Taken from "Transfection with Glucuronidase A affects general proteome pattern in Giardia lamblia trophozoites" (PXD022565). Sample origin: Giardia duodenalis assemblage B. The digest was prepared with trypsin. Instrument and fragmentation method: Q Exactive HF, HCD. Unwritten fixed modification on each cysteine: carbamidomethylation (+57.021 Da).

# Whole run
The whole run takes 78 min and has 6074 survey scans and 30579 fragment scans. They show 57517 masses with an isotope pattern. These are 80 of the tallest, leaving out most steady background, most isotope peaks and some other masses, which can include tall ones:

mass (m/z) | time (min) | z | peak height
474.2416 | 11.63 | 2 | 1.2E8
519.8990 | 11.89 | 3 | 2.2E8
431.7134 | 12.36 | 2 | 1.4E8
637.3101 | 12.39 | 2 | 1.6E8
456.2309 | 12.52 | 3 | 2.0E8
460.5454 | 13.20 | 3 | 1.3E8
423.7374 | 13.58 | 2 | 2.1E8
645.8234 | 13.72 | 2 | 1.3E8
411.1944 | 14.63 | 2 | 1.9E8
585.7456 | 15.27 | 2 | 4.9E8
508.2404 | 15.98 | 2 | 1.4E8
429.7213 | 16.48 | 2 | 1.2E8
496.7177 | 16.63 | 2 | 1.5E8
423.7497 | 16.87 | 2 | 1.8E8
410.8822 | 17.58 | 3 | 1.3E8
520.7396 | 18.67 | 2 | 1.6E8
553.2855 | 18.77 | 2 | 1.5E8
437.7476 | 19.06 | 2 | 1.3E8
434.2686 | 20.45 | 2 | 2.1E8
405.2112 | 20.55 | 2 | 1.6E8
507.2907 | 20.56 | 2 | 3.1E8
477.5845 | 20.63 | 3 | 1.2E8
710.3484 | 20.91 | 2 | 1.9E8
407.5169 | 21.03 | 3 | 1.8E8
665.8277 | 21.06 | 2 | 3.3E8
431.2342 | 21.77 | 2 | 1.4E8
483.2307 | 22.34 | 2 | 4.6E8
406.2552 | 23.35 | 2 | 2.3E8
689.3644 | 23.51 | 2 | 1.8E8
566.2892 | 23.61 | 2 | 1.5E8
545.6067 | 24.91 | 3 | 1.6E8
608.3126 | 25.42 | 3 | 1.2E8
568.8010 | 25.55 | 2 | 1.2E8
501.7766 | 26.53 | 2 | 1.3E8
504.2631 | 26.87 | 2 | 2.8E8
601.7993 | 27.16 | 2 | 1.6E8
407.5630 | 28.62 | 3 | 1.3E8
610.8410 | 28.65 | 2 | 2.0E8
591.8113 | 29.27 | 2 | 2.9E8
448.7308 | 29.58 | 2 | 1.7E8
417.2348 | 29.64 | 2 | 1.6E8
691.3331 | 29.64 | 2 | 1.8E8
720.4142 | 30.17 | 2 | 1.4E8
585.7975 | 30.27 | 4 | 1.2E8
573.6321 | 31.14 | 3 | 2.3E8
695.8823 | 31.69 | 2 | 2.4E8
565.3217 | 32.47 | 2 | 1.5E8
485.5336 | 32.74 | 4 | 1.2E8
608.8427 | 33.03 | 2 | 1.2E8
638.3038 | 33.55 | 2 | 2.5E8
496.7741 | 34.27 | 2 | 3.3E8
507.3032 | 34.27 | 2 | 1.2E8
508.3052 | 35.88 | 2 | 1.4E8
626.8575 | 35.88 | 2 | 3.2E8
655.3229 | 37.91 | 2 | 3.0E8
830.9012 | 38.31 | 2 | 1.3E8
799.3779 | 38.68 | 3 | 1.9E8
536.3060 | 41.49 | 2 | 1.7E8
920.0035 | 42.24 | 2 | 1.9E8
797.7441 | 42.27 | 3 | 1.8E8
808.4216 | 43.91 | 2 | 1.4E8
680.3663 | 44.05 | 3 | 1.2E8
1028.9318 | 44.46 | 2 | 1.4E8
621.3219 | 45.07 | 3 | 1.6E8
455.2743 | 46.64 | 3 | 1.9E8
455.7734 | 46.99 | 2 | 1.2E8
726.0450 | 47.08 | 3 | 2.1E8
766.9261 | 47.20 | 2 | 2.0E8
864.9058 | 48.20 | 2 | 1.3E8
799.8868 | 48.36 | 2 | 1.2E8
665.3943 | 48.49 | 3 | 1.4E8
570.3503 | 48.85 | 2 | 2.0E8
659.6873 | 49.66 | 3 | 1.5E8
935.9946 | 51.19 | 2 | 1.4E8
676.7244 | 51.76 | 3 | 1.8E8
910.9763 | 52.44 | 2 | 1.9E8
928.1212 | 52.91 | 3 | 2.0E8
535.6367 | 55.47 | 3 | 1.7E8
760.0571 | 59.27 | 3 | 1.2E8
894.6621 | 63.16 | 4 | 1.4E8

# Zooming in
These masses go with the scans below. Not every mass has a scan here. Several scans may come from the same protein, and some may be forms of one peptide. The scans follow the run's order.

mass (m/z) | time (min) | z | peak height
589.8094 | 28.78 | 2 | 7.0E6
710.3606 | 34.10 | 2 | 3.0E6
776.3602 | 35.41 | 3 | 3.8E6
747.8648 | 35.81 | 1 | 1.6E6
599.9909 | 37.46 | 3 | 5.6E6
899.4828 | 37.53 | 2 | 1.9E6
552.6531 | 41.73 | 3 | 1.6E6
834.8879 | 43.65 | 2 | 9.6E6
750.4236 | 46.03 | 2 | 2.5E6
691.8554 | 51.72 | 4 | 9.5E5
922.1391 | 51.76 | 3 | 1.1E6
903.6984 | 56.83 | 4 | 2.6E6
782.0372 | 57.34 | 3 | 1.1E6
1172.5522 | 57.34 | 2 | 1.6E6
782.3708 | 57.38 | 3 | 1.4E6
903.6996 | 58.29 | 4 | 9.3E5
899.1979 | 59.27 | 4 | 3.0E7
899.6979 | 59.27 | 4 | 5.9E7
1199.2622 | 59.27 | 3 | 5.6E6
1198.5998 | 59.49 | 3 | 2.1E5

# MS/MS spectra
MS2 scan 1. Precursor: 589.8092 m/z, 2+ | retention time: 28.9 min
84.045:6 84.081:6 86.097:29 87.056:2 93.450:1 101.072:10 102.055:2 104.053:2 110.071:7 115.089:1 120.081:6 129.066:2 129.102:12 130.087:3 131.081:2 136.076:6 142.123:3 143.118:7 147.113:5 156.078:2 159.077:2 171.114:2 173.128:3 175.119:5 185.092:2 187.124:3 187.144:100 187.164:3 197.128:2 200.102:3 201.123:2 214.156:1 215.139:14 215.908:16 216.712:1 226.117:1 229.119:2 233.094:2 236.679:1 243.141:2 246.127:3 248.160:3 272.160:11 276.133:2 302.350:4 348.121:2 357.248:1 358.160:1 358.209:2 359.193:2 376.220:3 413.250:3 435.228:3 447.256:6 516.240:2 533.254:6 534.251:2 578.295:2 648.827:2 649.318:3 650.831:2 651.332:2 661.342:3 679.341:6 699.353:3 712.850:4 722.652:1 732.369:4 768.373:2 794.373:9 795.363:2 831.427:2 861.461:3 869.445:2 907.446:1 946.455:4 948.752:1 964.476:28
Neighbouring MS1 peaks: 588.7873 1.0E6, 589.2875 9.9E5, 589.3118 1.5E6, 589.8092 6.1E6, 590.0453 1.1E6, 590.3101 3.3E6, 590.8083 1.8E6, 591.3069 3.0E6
Interpreted peaks:
84.045,imm. Q-NH3
84.081,imm. K-NH3
86.097,imm. L/I
101.072,imm. Q
104.053,imm. M
129.102,y1-H2O
130.087,y1-NH3
143.118,internal IG-CO
147.113,y1
171.114,internal IG
187.144,a2
197.128,b2-H2O
200.102,internal AQ
201.123,internal LD-CO
215.139,b2
229.119,internal LD
233.094,internal TM
248.160,y2
272.160,b3
348.121,internal DTM
358.209,y3-H2O
359.193,y3-NH3
376.220,y3
447.256,y4
578.295,y5
679.341,y6
794.373,y7
907.446,y8
946.455,y9-H2O
964.476,y9
Call: TIGLDTMAQTK - very strong, 99%

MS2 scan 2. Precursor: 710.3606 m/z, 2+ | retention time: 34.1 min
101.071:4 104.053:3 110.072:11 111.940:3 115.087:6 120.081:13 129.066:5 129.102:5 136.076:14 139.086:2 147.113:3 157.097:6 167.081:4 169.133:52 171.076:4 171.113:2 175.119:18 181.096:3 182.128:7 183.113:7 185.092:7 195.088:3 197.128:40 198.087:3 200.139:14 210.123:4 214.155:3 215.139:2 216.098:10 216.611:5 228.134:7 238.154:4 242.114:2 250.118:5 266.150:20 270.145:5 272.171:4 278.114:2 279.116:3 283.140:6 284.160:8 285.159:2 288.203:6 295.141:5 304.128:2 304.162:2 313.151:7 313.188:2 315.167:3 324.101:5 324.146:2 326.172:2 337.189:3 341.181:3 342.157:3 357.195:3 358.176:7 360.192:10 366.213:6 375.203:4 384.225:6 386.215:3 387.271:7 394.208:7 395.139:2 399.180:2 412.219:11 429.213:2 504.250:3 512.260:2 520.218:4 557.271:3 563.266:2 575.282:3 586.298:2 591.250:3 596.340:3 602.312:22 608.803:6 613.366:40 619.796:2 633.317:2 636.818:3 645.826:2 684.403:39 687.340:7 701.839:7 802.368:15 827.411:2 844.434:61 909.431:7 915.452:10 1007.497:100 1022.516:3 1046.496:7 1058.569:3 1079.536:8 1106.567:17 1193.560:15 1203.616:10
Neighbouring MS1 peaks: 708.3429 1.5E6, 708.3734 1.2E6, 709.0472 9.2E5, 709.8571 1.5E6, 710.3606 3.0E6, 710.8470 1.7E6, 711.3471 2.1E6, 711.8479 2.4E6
Interpreted peaks:
101.071,a2
129.066,b2
136.076,imm. Y
157.097,internal SP-CO
167.081,internal SP-H2O
169.133,internal PV-CO
175.119,y1
185.092,internal SP
197.128,internal PV
198.087,b3-H2O
216.098,b3
242.114,internal GSP
266.150,internal SPV-H2O
284.160,internal SPV
288.203,y2
295.141,b4-H2O
313.151,b4
324.101,internal YC
326.172,internal PEV
341.181,internal GSPV
360.192,internal PVY
384.225,a5
387.271,y3
394.208,b5-H2O
395.139,internal YCA
412.219,b5
504.250,y8^2
520.218,internal PVYC
557.271,b6-H2O
575.282,b6
596.340,y5-NH3
602.312,y10^2
613.366,y5
636.818,y11-H2O^2
645.826,y11^2
684.403,y6
827.411,y7-NH3
844.434,y7
1007.497,y8
1106.567,y9
1203.616,y10
Call: AGSPVYCAPEVLR with an M+1 precursor - very strong, 99%

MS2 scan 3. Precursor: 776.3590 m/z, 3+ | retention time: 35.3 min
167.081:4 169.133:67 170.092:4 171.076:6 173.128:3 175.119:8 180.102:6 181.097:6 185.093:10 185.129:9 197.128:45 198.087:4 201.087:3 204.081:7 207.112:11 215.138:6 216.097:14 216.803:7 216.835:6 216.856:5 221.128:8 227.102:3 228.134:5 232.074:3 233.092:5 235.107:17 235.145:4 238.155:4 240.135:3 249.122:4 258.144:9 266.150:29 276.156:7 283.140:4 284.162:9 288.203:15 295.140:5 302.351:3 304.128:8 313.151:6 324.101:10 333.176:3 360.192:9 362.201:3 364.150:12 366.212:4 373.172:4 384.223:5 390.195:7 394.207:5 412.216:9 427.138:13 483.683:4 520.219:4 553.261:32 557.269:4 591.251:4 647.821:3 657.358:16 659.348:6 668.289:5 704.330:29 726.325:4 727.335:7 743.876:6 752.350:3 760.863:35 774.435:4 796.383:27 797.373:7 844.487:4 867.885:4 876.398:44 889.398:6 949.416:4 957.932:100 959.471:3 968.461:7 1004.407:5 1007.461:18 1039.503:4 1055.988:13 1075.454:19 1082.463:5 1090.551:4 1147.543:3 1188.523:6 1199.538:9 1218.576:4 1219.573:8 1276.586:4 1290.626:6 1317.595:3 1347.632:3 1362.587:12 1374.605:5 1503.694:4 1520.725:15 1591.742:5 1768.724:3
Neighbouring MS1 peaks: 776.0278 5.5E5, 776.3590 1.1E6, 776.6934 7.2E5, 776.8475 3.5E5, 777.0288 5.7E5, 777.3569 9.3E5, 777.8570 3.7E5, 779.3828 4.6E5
Interpreted peaks:
198.087,b3-H2O
216.097,b3
258.144,y2-H2O
266.150,internal SPV-H2O
276.156,y2
284.162,internal SPV
295.140,b4-H2O
313.151,b4
360.192,internal PVY
373.172,y3-NH3
384.223,a5
390.195,y3
394.207,b5-H2O
412.216,b5
520.219,internal PVYC
553.261,y4
557.269,b6-H2O
647.821,y10^2
668.289,y5
704.330,y17^3
752.350,y12-NH3^2
760.863,y12^2
796.383,y13^2
867.885,y14-NH3^2
876.398,y14^2
949.416,y15-NH3^2
957.932,y15^2
1007.461,y16^2
1055.988,y17^2
1082.463,y8
1503.694,y12-NH3
1520.725,y12
1591.742,y13
Call: AGSPVYCAPEVLREEDYNEK with an M+1 precursor - very strong, 99%

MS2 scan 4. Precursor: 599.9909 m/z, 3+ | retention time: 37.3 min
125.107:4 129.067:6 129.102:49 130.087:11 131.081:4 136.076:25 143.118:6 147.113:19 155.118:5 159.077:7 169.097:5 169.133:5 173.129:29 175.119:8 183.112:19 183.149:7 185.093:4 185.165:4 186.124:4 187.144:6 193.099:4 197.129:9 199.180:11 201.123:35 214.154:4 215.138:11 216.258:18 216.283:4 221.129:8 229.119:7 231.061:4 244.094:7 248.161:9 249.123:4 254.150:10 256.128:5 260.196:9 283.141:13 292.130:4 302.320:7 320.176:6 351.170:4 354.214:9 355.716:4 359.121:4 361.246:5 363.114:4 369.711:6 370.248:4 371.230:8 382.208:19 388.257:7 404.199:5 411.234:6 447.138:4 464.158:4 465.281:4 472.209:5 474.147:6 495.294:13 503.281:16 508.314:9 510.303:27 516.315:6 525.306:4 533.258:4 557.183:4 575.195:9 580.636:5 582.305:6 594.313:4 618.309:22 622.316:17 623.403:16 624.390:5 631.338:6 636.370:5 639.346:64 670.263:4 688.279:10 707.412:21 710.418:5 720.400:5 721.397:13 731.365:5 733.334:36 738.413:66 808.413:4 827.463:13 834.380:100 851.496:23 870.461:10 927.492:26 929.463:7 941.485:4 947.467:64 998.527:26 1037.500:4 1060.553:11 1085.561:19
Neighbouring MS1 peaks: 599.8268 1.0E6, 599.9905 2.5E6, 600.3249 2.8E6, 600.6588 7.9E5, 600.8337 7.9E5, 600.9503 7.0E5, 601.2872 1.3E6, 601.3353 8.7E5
Interpreted peaks:
129.102,y1-H2O
130.087,y1-NH3
147.113,y1
169.097,internal PA
187.144,internal IT-CO
197.129,internal IT-H2O
201.123,a2
215.138,internal IT
229.119,b2
231.061,internal DD
244.094,internal DQ
254.150,b5-H2O^2
260.196,y2
283.141,internal PAN
320.176,b6^2
359.121,internal DDQ
369.711,b7^2
371.230,y3-NH3
382.208,internal PANV
388.257,y3
411.234,internal KPAN
447.138,internal TDDD
474.147,internal DDDQ
495.294,internal PANVL
503.281,y4
525.306,b5
594.313,parent-NH3^3
618.309,y5
622.316,b6-NH3
639.346,b6
710.418,a7
720.400,b7-H2O
733.334,y6
738.413,b7
834.380,y7
851.496,b8
929.463,y8-H2O
947.467,y8
1060.553,y9
Call: DIKPANVLITDDDQLK - very strong, 99%

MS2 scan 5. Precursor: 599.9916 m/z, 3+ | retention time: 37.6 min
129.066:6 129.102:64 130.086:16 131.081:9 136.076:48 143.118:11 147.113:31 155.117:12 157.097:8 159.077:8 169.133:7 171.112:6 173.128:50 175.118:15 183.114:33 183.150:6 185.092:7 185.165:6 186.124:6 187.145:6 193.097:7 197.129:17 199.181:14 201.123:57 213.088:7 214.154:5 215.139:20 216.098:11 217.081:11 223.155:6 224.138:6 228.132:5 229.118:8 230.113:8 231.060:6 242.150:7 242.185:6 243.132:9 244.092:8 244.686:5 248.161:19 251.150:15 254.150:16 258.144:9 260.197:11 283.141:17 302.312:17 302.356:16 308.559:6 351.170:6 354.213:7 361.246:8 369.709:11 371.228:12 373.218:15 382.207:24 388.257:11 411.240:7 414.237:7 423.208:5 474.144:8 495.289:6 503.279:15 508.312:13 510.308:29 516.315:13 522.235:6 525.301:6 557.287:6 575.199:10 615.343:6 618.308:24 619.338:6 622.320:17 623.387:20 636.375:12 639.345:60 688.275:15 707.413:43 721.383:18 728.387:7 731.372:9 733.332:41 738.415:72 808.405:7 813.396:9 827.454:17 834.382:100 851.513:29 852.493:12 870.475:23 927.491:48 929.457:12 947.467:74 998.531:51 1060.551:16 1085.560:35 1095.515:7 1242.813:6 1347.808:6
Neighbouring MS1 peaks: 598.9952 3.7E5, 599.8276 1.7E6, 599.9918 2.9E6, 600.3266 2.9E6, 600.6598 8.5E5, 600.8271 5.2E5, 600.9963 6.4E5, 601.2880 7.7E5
Same precursor as scan 4 and at about the same time. Recurring here: that scan's y2, y3, y4, y5, y6, y7, y8 and y9.
Interpreted peaks:
129.102,y1-H2O
130.086,y1-NH3
147.113,y1
201.123,a2
229.118,b2
242.185,y2-H2O
254.150,b5-H2O^2
260.197,y2
283.141,internal PAN
369.709,b7^2
371.228,y3-NH3
382.207,internal PANV
388.257,y3
474.144,internal DDDQ
495.289,internal PANVL
503.279,y4
525.301,b5
618.308,y5
622.320,b6-NH3
639.345,b6
721.383,y13^2
733.332,y6
738.415,b7
834.382,y7
929.457,y8-H2O
947.467,y8
1060.551,y9
Call: DIKPANVLITDDDQLK - very strong, 99%

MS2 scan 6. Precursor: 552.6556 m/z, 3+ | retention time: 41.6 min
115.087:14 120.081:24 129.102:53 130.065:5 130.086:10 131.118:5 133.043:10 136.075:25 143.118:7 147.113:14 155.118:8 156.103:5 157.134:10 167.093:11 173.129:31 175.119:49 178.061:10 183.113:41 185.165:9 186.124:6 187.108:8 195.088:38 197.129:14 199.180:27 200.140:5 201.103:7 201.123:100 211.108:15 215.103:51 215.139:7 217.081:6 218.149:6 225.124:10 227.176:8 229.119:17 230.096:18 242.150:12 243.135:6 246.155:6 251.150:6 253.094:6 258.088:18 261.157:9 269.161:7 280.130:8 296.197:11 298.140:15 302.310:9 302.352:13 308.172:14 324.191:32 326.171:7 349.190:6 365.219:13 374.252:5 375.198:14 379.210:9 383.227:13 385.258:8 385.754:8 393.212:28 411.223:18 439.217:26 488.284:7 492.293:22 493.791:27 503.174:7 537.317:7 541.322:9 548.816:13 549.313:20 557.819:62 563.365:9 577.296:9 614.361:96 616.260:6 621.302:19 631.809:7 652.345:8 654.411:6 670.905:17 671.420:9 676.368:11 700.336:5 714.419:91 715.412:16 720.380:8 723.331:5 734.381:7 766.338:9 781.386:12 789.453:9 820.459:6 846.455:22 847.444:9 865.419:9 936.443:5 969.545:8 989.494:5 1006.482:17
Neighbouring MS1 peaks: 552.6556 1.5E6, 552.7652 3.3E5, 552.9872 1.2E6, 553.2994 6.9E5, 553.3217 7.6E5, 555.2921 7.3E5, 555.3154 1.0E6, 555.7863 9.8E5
Interpreted peaks:
175.119,y1
201.123,a2
211.108,b2-H2O
229.119,b2
298.140,b3-H2O
385.754,y6^2
411.223,b4-H2O
493.791,y8^2
541.322,y4-NH3
548.816,y9-H2O^2
557.819,y9^2
614.361,y10^2
670.905,y11^2
714.419,y12^2
969.545,y8-NH3
Call: EVSLLQSEVINLRR - strong, 90%

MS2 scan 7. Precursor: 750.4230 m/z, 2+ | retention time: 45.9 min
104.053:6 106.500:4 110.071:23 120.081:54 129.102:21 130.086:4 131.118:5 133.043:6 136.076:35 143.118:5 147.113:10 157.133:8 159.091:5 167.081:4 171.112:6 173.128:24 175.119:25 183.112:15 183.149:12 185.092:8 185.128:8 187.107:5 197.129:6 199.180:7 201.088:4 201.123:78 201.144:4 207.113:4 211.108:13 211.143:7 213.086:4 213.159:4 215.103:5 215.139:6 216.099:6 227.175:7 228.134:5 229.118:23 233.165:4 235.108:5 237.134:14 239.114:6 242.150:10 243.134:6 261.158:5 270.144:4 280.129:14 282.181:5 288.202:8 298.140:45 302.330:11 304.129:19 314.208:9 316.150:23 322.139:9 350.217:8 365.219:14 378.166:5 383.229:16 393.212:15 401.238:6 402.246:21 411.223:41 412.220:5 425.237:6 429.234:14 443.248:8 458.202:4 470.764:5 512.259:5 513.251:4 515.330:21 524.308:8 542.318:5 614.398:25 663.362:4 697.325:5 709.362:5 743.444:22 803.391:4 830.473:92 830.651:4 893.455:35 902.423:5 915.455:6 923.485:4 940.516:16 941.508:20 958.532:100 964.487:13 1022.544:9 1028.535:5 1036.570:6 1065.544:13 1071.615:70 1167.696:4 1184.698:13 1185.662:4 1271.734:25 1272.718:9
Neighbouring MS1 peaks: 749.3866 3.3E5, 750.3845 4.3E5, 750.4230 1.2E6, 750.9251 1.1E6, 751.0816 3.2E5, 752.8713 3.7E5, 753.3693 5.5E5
Interpreted peaks:
175.119,y1
187.107,internal VS
199.180,internal LL-CO
201.123,a2
211.108,b2-H2O
213.159,internal VI
216.099,internal QS
227.175,internal LL
228.134,internal IN
229.118,b2
242.150,internal LQ
288.202,y2
298.140,b3-H2O
314.208,internal SLL
316.150,b3
401.238,a4
402.246,y3
411.223,b4-H2O
429.234,b4
470.764,y8-H2O^2
515.330,y4
524.308,b5-H2O
542.318,b5
614.398,y5
743.444,y6
830.473,y7
940.516,y8-H2O
941.508,y8-NH3
958.532,y8
1071.615,y9
1184.698,y10
1271.734,y11
Call: EVSLLQSEVINLR - very strong, 99%

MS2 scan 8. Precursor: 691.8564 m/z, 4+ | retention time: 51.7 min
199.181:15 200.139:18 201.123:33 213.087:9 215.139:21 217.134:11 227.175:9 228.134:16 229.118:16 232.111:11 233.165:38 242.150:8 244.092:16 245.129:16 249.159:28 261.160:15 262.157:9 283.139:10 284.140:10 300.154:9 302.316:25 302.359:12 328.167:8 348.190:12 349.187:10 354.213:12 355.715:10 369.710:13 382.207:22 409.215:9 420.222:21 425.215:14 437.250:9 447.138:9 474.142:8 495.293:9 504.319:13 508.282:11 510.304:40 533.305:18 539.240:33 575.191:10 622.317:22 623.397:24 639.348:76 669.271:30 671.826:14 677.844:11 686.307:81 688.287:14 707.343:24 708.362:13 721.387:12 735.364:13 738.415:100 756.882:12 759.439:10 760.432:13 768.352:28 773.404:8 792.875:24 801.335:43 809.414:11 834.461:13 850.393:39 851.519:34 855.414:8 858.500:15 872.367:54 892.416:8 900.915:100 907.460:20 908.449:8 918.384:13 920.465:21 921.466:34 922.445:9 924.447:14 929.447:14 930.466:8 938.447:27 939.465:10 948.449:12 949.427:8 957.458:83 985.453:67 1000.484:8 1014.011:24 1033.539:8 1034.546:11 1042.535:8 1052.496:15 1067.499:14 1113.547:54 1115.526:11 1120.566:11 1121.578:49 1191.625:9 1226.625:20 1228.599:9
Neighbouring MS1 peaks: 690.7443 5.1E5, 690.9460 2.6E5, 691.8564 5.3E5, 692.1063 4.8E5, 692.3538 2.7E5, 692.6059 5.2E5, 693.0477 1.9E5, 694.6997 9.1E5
Relative to scan 5, the neutral mass is about 966.44 Da heavier. Recurring here: scan 5's b2, b6, b7 and b7^2. Moved by the same mass: scan 5's y1 to 1113.547 (y9 here), y2 to 1226.625 (y10 here).
Interpreted peaks:
199.181,internal LI-CO
201.123,a2
215.139,internal IT
227.175,internal LI
229.118,b2
242.150,internal QL
244.092,internal DQ
283.139,internal PAN
300.154,internal LAD
369.710,b7^2
382.207,internal PANV
447.138,internal TDDD
495.293,internal PANVL
508.282,b5-NH3
539.240,y4
622.317,b6-NH3
639.348,b6
669.271,y5-NH3
677.844,y11^2
686.307,y5
721.387,b7-NH3
735.364,y12^2
738.415,b7
792.875,y13^2
801.335,y6
834.461,b8-NH3
850.393,y14^2
872.367,y7
900.915,y15^2
948.449,y16-H2O^2
957.458,y16^2
985.453,y8
1014.011,y17^2
1113.547,y9
1120.566,y19^2
1226.625,y10
Call: DIKPANVLITDDDQLKLADFGFCR - very strong, 99%

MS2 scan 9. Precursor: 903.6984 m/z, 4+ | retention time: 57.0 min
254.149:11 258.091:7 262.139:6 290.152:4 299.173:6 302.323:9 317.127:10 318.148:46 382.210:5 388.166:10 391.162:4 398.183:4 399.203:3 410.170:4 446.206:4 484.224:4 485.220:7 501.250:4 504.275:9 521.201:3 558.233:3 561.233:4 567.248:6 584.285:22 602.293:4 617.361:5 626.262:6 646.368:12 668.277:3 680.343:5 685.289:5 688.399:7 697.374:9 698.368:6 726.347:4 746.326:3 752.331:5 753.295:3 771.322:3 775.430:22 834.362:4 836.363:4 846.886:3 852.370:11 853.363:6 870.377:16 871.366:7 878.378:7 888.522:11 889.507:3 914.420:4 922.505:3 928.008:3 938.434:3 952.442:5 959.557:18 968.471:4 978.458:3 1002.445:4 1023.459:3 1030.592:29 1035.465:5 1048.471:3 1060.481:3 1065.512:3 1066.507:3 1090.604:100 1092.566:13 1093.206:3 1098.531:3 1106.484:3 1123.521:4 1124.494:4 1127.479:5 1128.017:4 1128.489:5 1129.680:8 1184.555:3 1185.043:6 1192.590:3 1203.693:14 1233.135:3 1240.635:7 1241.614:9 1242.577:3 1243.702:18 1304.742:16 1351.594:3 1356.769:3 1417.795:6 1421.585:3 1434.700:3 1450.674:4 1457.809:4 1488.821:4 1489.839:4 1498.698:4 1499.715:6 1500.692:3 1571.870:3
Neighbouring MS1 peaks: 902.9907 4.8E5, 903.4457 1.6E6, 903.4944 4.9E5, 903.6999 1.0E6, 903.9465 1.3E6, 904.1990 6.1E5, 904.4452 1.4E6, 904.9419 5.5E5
Interpreted peaks:
254.149,b3-CH4SO
262.139,y2
290.152,a3
299.173,internal AVQ
318.148,b3
382.210,b4-CH4SO
391.162,internal QDF
398.183,internal PHY
410.170,internal DFF
446.206,b4
504.275,y4
561.233,b5
617.361,y5
688.399,y6
775.430,y7
878.378,b14^2
888.522,y8
928.008,y17^2
938.434,b8-CH4SO
959.557,y9
1002.445,b8
1030.592,y10
1127.479,b18^2
1240.635,y22^2
1243.702,y12
1356.769,y13
1457.809,y14
1571.870,y15
Call: M[Oxidation]AVQDFFFQPHYNNPWNTLNVAAISAINKKD with an M+2 precursor - very strong, 99%

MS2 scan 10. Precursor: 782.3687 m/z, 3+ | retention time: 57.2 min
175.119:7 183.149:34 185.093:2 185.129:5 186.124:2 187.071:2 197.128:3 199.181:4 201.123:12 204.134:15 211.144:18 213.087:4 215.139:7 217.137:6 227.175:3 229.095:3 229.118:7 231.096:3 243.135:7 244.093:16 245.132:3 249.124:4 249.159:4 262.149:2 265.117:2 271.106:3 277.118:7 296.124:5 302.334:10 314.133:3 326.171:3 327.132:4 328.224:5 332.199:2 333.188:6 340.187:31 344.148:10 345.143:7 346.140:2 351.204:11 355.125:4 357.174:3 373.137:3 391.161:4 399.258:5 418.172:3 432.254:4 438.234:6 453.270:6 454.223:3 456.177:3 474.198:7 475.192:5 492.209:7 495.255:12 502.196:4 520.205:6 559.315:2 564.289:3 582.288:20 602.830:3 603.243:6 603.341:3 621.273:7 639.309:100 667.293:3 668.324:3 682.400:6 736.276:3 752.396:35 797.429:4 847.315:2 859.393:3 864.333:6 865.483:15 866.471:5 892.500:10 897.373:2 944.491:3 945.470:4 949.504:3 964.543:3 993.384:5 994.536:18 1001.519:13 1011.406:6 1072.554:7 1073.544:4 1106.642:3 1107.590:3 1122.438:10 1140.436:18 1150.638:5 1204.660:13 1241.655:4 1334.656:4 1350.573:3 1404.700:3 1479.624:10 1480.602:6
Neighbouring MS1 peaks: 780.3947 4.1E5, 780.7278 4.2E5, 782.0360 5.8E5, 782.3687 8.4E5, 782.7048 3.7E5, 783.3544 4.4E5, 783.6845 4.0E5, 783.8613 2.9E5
Interpreted peaks:
183.149,internal PI-CO
186.124,y2-H2O
187.071,internal GE
199.181,internal LL-CO
204.134,y2
211.144,internal PI
213.087,internal ET-H2O
215.139,internal IE-CO
227.175,internal LL
231.096,internal ET
243.135,internal IE
244.093,b3
249.124,internal TF
277.118,internal FE
327.132,b4-H2O
340.187,internal EPI
345.143,b4
351.204,y3
355.125,internal EDQ-H2O
373.137,internal EDQ
391.161,internal DQF
438.234,y4
453.270,internal PIEL
474.198,b5-H2O
492.209,b5
495.255,y5
520.205,internal FEDQ
582.288,y6
602.830,y12^2
603.243,b6-H2O
639.309,y7
736.276,b7
752.396,y8
847.315,b8-NH3
864.333,b8
865.483,y9
993.384,b9-H2O
994.536,y10
1011.406,b9
1107.590,y11
1122.438,b10-H2O
1140.436,b10
1204.660,y12
1350.573,b12
1479.624,b13
Call: GGETFEDQFEPIELLGSGSFGK with an M+1 precursor - very strong, 99%

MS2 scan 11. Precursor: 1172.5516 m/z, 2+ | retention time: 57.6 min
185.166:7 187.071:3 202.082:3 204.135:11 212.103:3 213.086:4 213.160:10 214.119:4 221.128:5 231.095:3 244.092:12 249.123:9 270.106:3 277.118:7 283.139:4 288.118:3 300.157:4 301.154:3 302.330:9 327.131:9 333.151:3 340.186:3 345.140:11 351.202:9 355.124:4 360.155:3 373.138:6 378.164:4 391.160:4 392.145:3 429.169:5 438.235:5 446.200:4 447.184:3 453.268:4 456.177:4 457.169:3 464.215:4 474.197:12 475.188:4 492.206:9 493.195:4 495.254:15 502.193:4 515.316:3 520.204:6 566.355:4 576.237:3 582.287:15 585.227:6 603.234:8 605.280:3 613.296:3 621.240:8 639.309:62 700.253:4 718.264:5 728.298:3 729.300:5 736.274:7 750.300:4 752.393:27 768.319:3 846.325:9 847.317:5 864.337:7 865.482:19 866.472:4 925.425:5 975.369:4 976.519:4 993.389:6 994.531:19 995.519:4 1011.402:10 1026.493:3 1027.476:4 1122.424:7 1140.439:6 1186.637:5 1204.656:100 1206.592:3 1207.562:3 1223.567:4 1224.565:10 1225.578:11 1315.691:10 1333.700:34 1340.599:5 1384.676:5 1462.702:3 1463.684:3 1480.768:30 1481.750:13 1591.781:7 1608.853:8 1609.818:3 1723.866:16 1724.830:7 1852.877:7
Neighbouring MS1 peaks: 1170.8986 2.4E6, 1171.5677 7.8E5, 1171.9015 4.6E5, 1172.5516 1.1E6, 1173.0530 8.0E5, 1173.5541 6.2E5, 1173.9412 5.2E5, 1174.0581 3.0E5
Interpreted peaks:
187.071,internal GE
202.082,internal GSG
204.135,y2
213.086,internal ET-H2O
221.128,internal TF-CO
231.095,internal ET
244.092,b3
249.123,internal TF
270.106,internal GET-H2O
277.118,internal FE
288.118,internal GET
327.131,b4-H2O
340.186,internal EPI
345.140,b4
351.202,y3
360.155,internal ETF-H2O
378.164,internal ETF
391.160,internal DQF
392.145,internal FED
438.235,y4
453.268,internal PIEL
464.215,a5
474.197,b5-H2O
492.206,b5
493.195,internal TFED
495.254,y5
520.204,internal FEDQ
566.355,internal PIELL
582.287,y6
603.234,b6-H2O
639.309,y7
718.264,b7-H2O
736.274,b7
752.393,y8
846.325,b8-H2O
847.317,b8-NH3
864.337,b8
865.482,y9
976.519,y10-H2O
993.389,b9-H2O
994.531,y10
1011.402,b9
1122.424,b10-H2O
1140.439,b10
1186.637,y12-H2O
1204.656,y12
1315.691,y13-H2O
1333.700,y13
1480.768,y14
1591.781,y15-NH3
1723.866,y16
1852.877,y17
Call: GGETFEDQFEPIELLGSGSFGK - very strong, 99%

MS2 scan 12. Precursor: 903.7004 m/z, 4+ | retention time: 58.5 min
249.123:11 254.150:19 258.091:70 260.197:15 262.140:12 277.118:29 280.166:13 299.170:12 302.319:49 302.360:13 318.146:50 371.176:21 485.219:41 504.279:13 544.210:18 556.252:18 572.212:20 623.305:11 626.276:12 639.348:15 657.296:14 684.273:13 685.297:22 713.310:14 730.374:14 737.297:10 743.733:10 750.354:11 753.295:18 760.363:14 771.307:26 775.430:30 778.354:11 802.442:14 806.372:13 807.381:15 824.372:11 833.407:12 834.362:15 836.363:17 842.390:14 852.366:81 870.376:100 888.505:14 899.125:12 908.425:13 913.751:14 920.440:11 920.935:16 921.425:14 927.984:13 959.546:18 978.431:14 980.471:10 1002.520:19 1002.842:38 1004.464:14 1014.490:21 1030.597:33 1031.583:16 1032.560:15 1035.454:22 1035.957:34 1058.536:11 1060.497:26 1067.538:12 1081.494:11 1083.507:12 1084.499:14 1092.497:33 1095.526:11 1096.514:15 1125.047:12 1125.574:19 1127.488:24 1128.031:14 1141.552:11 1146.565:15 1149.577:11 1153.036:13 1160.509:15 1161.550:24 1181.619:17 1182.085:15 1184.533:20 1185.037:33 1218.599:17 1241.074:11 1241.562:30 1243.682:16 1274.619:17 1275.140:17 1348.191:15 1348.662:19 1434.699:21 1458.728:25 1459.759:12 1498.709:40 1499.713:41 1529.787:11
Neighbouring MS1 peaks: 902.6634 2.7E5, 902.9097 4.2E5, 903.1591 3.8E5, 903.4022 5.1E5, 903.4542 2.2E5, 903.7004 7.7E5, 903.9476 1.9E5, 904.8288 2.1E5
Interpreted peaks:
254.150,b3-CH4SO
262.140,y2
318.146,b3
504.279,y4
544.210,b5-NH3
775.430,y7
888.505,y8
959.546,y9
1030.597,y10
1127.488,b18^2
1241.074,b20^2
1243.682,y12
Call: M[Oxidation]AVQDFFFQPHYNNPWNTLNVAAISAINKKD with an M+2 precursor - moderate, 80%; anything else - very weak, 20%

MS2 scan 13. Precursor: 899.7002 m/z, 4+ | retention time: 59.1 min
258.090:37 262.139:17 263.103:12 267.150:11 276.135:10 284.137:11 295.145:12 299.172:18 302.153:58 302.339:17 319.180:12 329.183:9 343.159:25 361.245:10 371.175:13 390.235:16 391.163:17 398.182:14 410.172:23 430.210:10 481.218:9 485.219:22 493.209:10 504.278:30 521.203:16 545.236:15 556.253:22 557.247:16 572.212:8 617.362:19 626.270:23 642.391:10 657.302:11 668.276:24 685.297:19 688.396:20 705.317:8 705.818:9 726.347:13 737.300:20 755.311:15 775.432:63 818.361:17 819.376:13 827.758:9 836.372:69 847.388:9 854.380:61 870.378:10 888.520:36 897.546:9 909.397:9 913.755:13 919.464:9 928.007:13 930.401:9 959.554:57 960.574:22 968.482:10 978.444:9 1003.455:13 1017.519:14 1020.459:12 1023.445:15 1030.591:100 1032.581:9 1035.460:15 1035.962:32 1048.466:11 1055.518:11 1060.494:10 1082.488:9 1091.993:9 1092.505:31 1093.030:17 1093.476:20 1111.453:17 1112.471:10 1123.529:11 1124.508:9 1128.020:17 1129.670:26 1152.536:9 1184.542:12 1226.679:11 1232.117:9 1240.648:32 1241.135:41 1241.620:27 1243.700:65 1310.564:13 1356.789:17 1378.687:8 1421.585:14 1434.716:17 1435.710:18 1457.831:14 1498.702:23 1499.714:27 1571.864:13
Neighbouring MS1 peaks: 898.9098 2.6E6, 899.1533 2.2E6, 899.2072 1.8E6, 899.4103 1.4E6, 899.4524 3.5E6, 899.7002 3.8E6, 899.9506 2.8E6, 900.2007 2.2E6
Interpreted peaks:
262.139,y2
299.172,internal AVQ
302.153,b3
329.183,internal NTL
343.159,internal VQD
390.235,y3
391.163,internal QDF
398.182,internal PHY
410.172,internal DFF
430.210,b4
504.278,y4
545.236,b5
617.362,y5
626.270,internal PHYNN
688.396,y6
775.432,y7
870.378,b14^2
888.520,y8
928.007,y17^2
959.554,y9
1030.591,y10
1055.518,y27^3
1129.670,y11
1226.679,y12-NH3
1232.117,y22-NH3^2
1240.648,y22^2
1243.700,y12
1356.789,y13
1457.831,y14
1571.864,y15
Call: MAVQDFFFQPHYNNPWNTLNVAAISAINKKD with an M+2 precursor - strong, 85%; MAVQDFFFQPHYNN[Deamidated]PWNTLNVAAISAINKKD with an M+1 precursor - very weak, 5%; MAVQDFFFQPHYN[Deamidated]NPWNTLNVAAISAINKKD with an M+1 precursor - very weak, 5%
The extra dalton could be deamidation or an isotope peak.

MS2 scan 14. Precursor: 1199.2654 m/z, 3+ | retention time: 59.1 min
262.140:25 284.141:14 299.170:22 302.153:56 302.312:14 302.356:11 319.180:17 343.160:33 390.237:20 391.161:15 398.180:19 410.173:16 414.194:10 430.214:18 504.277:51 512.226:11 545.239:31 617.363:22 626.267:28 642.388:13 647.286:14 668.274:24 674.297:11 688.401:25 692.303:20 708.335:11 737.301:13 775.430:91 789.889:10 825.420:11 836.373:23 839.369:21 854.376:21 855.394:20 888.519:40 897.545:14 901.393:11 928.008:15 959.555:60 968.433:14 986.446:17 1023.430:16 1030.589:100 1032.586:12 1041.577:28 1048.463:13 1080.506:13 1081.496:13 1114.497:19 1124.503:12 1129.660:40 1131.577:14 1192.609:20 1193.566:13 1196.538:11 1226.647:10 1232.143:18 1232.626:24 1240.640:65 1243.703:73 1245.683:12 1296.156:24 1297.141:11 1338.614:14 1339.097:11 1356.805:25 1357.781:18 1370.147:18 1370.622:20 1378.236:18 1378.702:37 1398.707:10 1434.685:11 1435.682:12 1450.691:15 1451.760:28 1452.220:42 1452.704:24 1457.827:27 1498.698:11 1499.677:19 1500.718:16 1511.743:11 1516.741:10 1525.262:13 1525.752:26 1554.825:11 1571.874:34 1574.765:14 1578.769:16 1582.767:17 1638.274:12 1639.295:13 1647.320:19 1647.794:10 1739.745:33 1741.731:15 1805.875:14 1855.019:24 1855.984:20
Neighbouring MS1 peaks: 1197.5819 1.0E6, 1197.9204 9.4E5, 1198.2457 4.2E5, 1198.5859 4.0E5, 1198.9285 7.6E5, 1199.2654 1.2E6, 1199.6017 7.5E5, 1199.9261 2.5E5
Interpreted peaks:
262.140,y2
284.141,b3-H2O
299.170,internal AVQ
302.153,b3
343.160,internal VQD
390.237,y3
391.161,internal QDF
398.180,internal PHY
410.173,internal DFF
430.214,b4
504.277,y4
512.226,internal PHYN
545.239,b5
617.363,y5
626.267,internal PHYNN
674.297,b6-H2O
688.401,y6
692.303,b6
775.430,y7
839.369,b7
888.519,y8
928.008,y17^2
959.555,y9
968.433,b8-H2O
986.446,b8
1030.589,y10
1114.497,b9
1129.660,y11
1192.609,parent-H2O^3
1232.143,y22-NH3^2
1240.640,y22^2
1243.703,y12
1296.156,y23-NH3^2
1356.805,y13
1457.827,y14
1516.741,y26-NH3^2
1525.262,y26^2
1525.752,y26^2+i
1571.874,y15
1582.767,y27^2
1739.745,b14
1855.019,y17
Call: MAVQDFFFQPHYNNPWNTLNVAAISAINKKD with an M+2 precursor - strong, 85%; MAVQDFFFQPHYNN[Deamidated]PWNTLNVAAISAINKKD with an M+1 precursor - very weak, 5%
The extra dalton could be deamidation or an isotope peak.

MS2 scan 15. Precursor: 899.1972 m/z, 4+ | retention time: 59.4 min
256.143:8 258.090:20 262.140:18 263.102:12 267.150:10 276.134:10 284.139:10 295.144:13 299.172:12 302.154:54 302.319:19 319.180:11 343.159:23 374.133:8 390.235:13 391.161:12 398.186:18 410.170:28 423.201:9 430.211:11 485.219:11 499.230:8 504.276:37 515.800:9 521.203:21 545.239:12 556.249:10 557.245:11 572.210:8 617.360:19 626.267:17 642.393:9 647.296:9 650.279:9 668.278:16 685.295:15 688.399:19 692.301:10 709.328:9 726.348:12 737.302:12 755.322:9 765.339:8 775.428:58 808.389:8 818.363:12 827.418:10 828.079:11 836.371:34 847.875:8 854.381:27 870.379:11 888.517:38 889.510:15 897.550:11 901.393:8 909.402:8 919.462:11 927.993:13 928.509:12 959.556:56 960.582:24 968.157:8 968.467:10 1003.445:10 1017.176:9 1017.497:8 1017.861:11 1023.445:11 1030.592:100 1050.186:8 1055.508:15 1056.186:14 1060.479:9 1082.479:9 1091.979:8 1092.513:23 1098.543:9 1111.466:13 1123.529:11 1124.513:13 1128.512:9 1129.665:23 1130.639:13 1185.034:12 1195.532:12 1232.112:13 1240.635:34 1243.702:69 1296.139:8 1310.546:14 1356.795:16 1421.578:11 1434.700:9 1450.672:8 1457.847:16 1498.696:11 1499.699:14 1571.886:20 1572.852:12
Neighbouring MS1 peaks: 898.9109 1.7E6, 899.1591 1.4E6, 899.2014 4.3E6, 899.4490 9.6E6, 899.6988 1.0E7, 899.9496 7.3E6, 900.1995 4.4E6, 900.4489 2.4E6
Interpreted peaks:
262.140,y2
263.102,internal DF
267.150,internal FF-CO
276.134,internal FQ
284.139,b3-H2O
295.144,internal FF
299.172,internal AVQ
302.154,b3
343.159,internal VQD
390.235,y3
391.161,internal QDF
410.170,internal DFF
423.201,internal FFQ
430.211,b4
499.230,internal PWNT
504.276,y4
515.800,y10^2
545.239,b5
617.360,y5
626.267,internal PHYNN
688.399,y6
692.301,b6
775.428,y7
827.418,y22^3
870.379,b14^2
888.517,y8
927.993,y17^2
959.556,y9
968.157,y25^3
1003.445,b16-NH3^2
1017.176,y26^3
1030.592,y10
1055.508,y27^3
1060.479,b17-NH3^2
1129.665,y11
1232.112,y22-NH3^2
1240.635,y22^2
1243.702,y12
1296.139,y23-NH3^2
1356.795,y13
1457.847,y14
1571.886,y15
Call: MAVQDFFFQPHYNNPWNTLNVAAISAINKKD - very strong, 99%

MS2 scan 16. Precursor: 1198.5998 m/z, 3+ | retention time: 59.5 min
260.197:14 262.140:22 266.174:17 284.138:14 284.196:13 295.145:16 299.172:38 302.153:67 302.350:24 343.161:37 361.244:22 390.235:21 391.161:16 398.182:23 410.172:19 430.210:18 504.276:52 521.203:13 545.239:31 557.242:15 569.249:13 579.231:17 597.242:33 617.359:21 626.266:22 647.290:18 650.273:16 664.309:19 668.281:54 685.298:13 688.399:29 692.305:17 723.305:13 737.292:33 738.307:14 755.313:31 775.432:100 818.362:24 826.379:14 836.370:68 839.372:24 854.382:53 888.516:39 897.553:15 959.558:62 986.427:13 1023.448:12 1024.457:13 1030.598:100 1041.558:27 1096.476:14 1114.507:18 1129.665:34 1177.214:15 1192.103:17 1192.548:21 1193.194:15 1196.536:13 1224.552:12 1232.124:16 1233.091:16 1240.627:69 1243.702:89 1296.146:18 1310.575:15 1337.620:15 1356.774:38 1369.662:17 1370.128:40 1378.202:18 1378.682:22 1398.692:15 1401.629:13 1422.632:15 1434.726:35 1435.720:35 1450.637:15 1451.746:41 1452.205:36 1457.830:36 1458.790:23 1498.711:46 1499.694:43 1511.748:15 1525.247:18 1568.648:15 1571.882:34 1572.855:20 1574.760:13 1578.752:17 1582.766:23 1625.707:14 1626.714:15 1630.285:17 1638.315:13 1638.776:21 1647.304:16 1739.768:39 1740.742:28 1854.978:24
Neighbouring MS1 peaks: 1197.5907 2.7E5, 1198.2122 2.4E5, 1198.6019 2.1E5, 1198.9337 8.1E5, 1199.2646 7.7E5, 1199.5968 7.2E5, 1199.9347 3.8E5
The same neutral mass as scan 15, at another charge and at about the same time. Shared peaks include that scan's y9, y10, y11, y12, y13, y14, y15 and y22^2.
Interpreted peaks:
262.140,y2
284.138,b3-H2O
295.145,internal FF
299.172,internal AVQ
302.153,b3
343.161,internal VQD
390.235,y3
391.161,internal QDF
398.182,internal PHY
410.172,internal DFF
430.210,b4
504.276,y4
545.239,b5
557.242,internal DFFF
617.359,y5
626.266,internal PHYNN
664.309,a6
688.399,y6
692.305,b6
775.432,y7
839.372,b7
888.516,y8
959.558,y9
986.427,b8
1030.598,y10
1096.476,b9-H2O
1114.507,b9
1129.665,y11
1192.103,y21^2
1224.552,b20-NH3^2
1232.124,y22-NH3^2
1240.627,y22^2
1243.702,y12
1296.146,y23-NH3^2
1356.774,y13
1369.662,y24-NH3^2
1378.202,y24^2
1451.746,y25^2
1457.830,y14
1525.247,y26^2
1571.882,y15
1582.766,y27^2
1625.707,b13
1626.714,b13+i
1638.315,y28-NH3^2
1739.768,b14
1854.978,y17
Call: MAVQDFFFQPHYNNPWNTLNVAAISAINKKD - strong, 90%

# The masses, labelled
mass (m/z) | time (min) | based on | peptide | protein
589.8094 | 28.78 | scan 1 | TIGLDTMAQTK | non-specific serine/threonine protein kinase (A0A132NQZ6)
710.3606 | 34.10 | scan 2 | AGSPVYCAPEVLR with an M+1 precursor | non-specific serine/threonine protein kinase (A0A132NQZ6)
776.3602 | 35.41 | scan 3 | AGSPVYCAPEVLREEDYNEK with an M+1 precursor | non-specific serine/threonine protein kinase (A0A132NQZ6)
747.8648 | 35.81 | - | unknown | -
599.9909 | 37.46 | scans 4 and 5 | DIKPANVLITDDDQLK | non-specific serine/threonine protein kinase (A0A132NQZ6)
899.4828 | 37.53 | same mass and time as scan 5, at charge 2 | DIKPANVLITDDDQLK | non-specific serine/threonine protein kinase (A0A132NQZ6)
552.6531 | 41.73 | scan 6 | EVSLLQSEVINLRR | non-specific serine/threonine protein kinase (A0A132NQZ6)
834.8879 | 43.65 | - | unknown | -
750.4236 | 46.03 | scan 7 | EVSLLQSEVINLR | non-specific serine/threonine protein kinase (A0A132NQZ6)
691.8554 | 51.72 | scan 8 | DIKPANVLITDDDQLKLADFGFCR | non-specific serine/threonine protein kinase (A0A132NQZ6)
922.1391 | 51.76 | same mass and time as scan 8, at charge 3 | DIKPANVLITDDDQLKLADFGFCR | non-specific serine/threonine protein kinase (A0A132NQZ6)
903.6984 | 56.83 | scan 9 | M[Oxidation]AVQDFFFQPHYNNPWNTLNVAAISAINKKD with an M+2 precursor | -
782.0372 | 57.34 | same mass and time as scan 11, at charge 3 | GGETFEDQFEPIELLGSGSFGK | non-specific serine/threonine protein kinase (A0A132NQZ6)
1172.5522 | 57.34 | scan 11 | GGETFEDQFEPIELLGSGSFGK | non-specific serine/threonine protein kinase (A0A132NQZ6)
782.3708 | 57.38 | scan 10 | GGETFEDQFEPIELLGSGSFGK with an M+1 precursor | non-specific serine/threonine protein kinase (A0A132NQZ6)
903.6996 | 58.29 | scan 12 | M[Oxidation]AVQDFFFQPHYNNPWNTLNVAAISAINKKD with an M+2 precursor (uncertain) | -
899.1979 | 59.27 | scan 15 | MAVQDFFFQPHYNNPWNTLNVAAISAINKKD | -
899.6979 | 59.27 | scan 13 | MAVQDFFFQPHYNNPWNTLNVAAISAINKKD with an M+2 precursor | -
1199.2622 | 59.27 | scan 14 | MAVQDFFFQPHYNNPWNTLNVAAISAINKKD with an M+2 precursor | -
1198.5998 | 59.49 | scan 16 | MAVQDFFFQPHYNNPWNTLNVAAISAINKKD | -

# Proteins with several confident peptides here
- Scans 1, 2, 3, 4, 5, 6, 7, 8, 10 and 11: 8 peptides of non-specific serine/threonine protein kinase (QR46_3555, A0A132NQZ6). These scans cover residues 2-23, 50-63 and 147-201 of its 650 residues.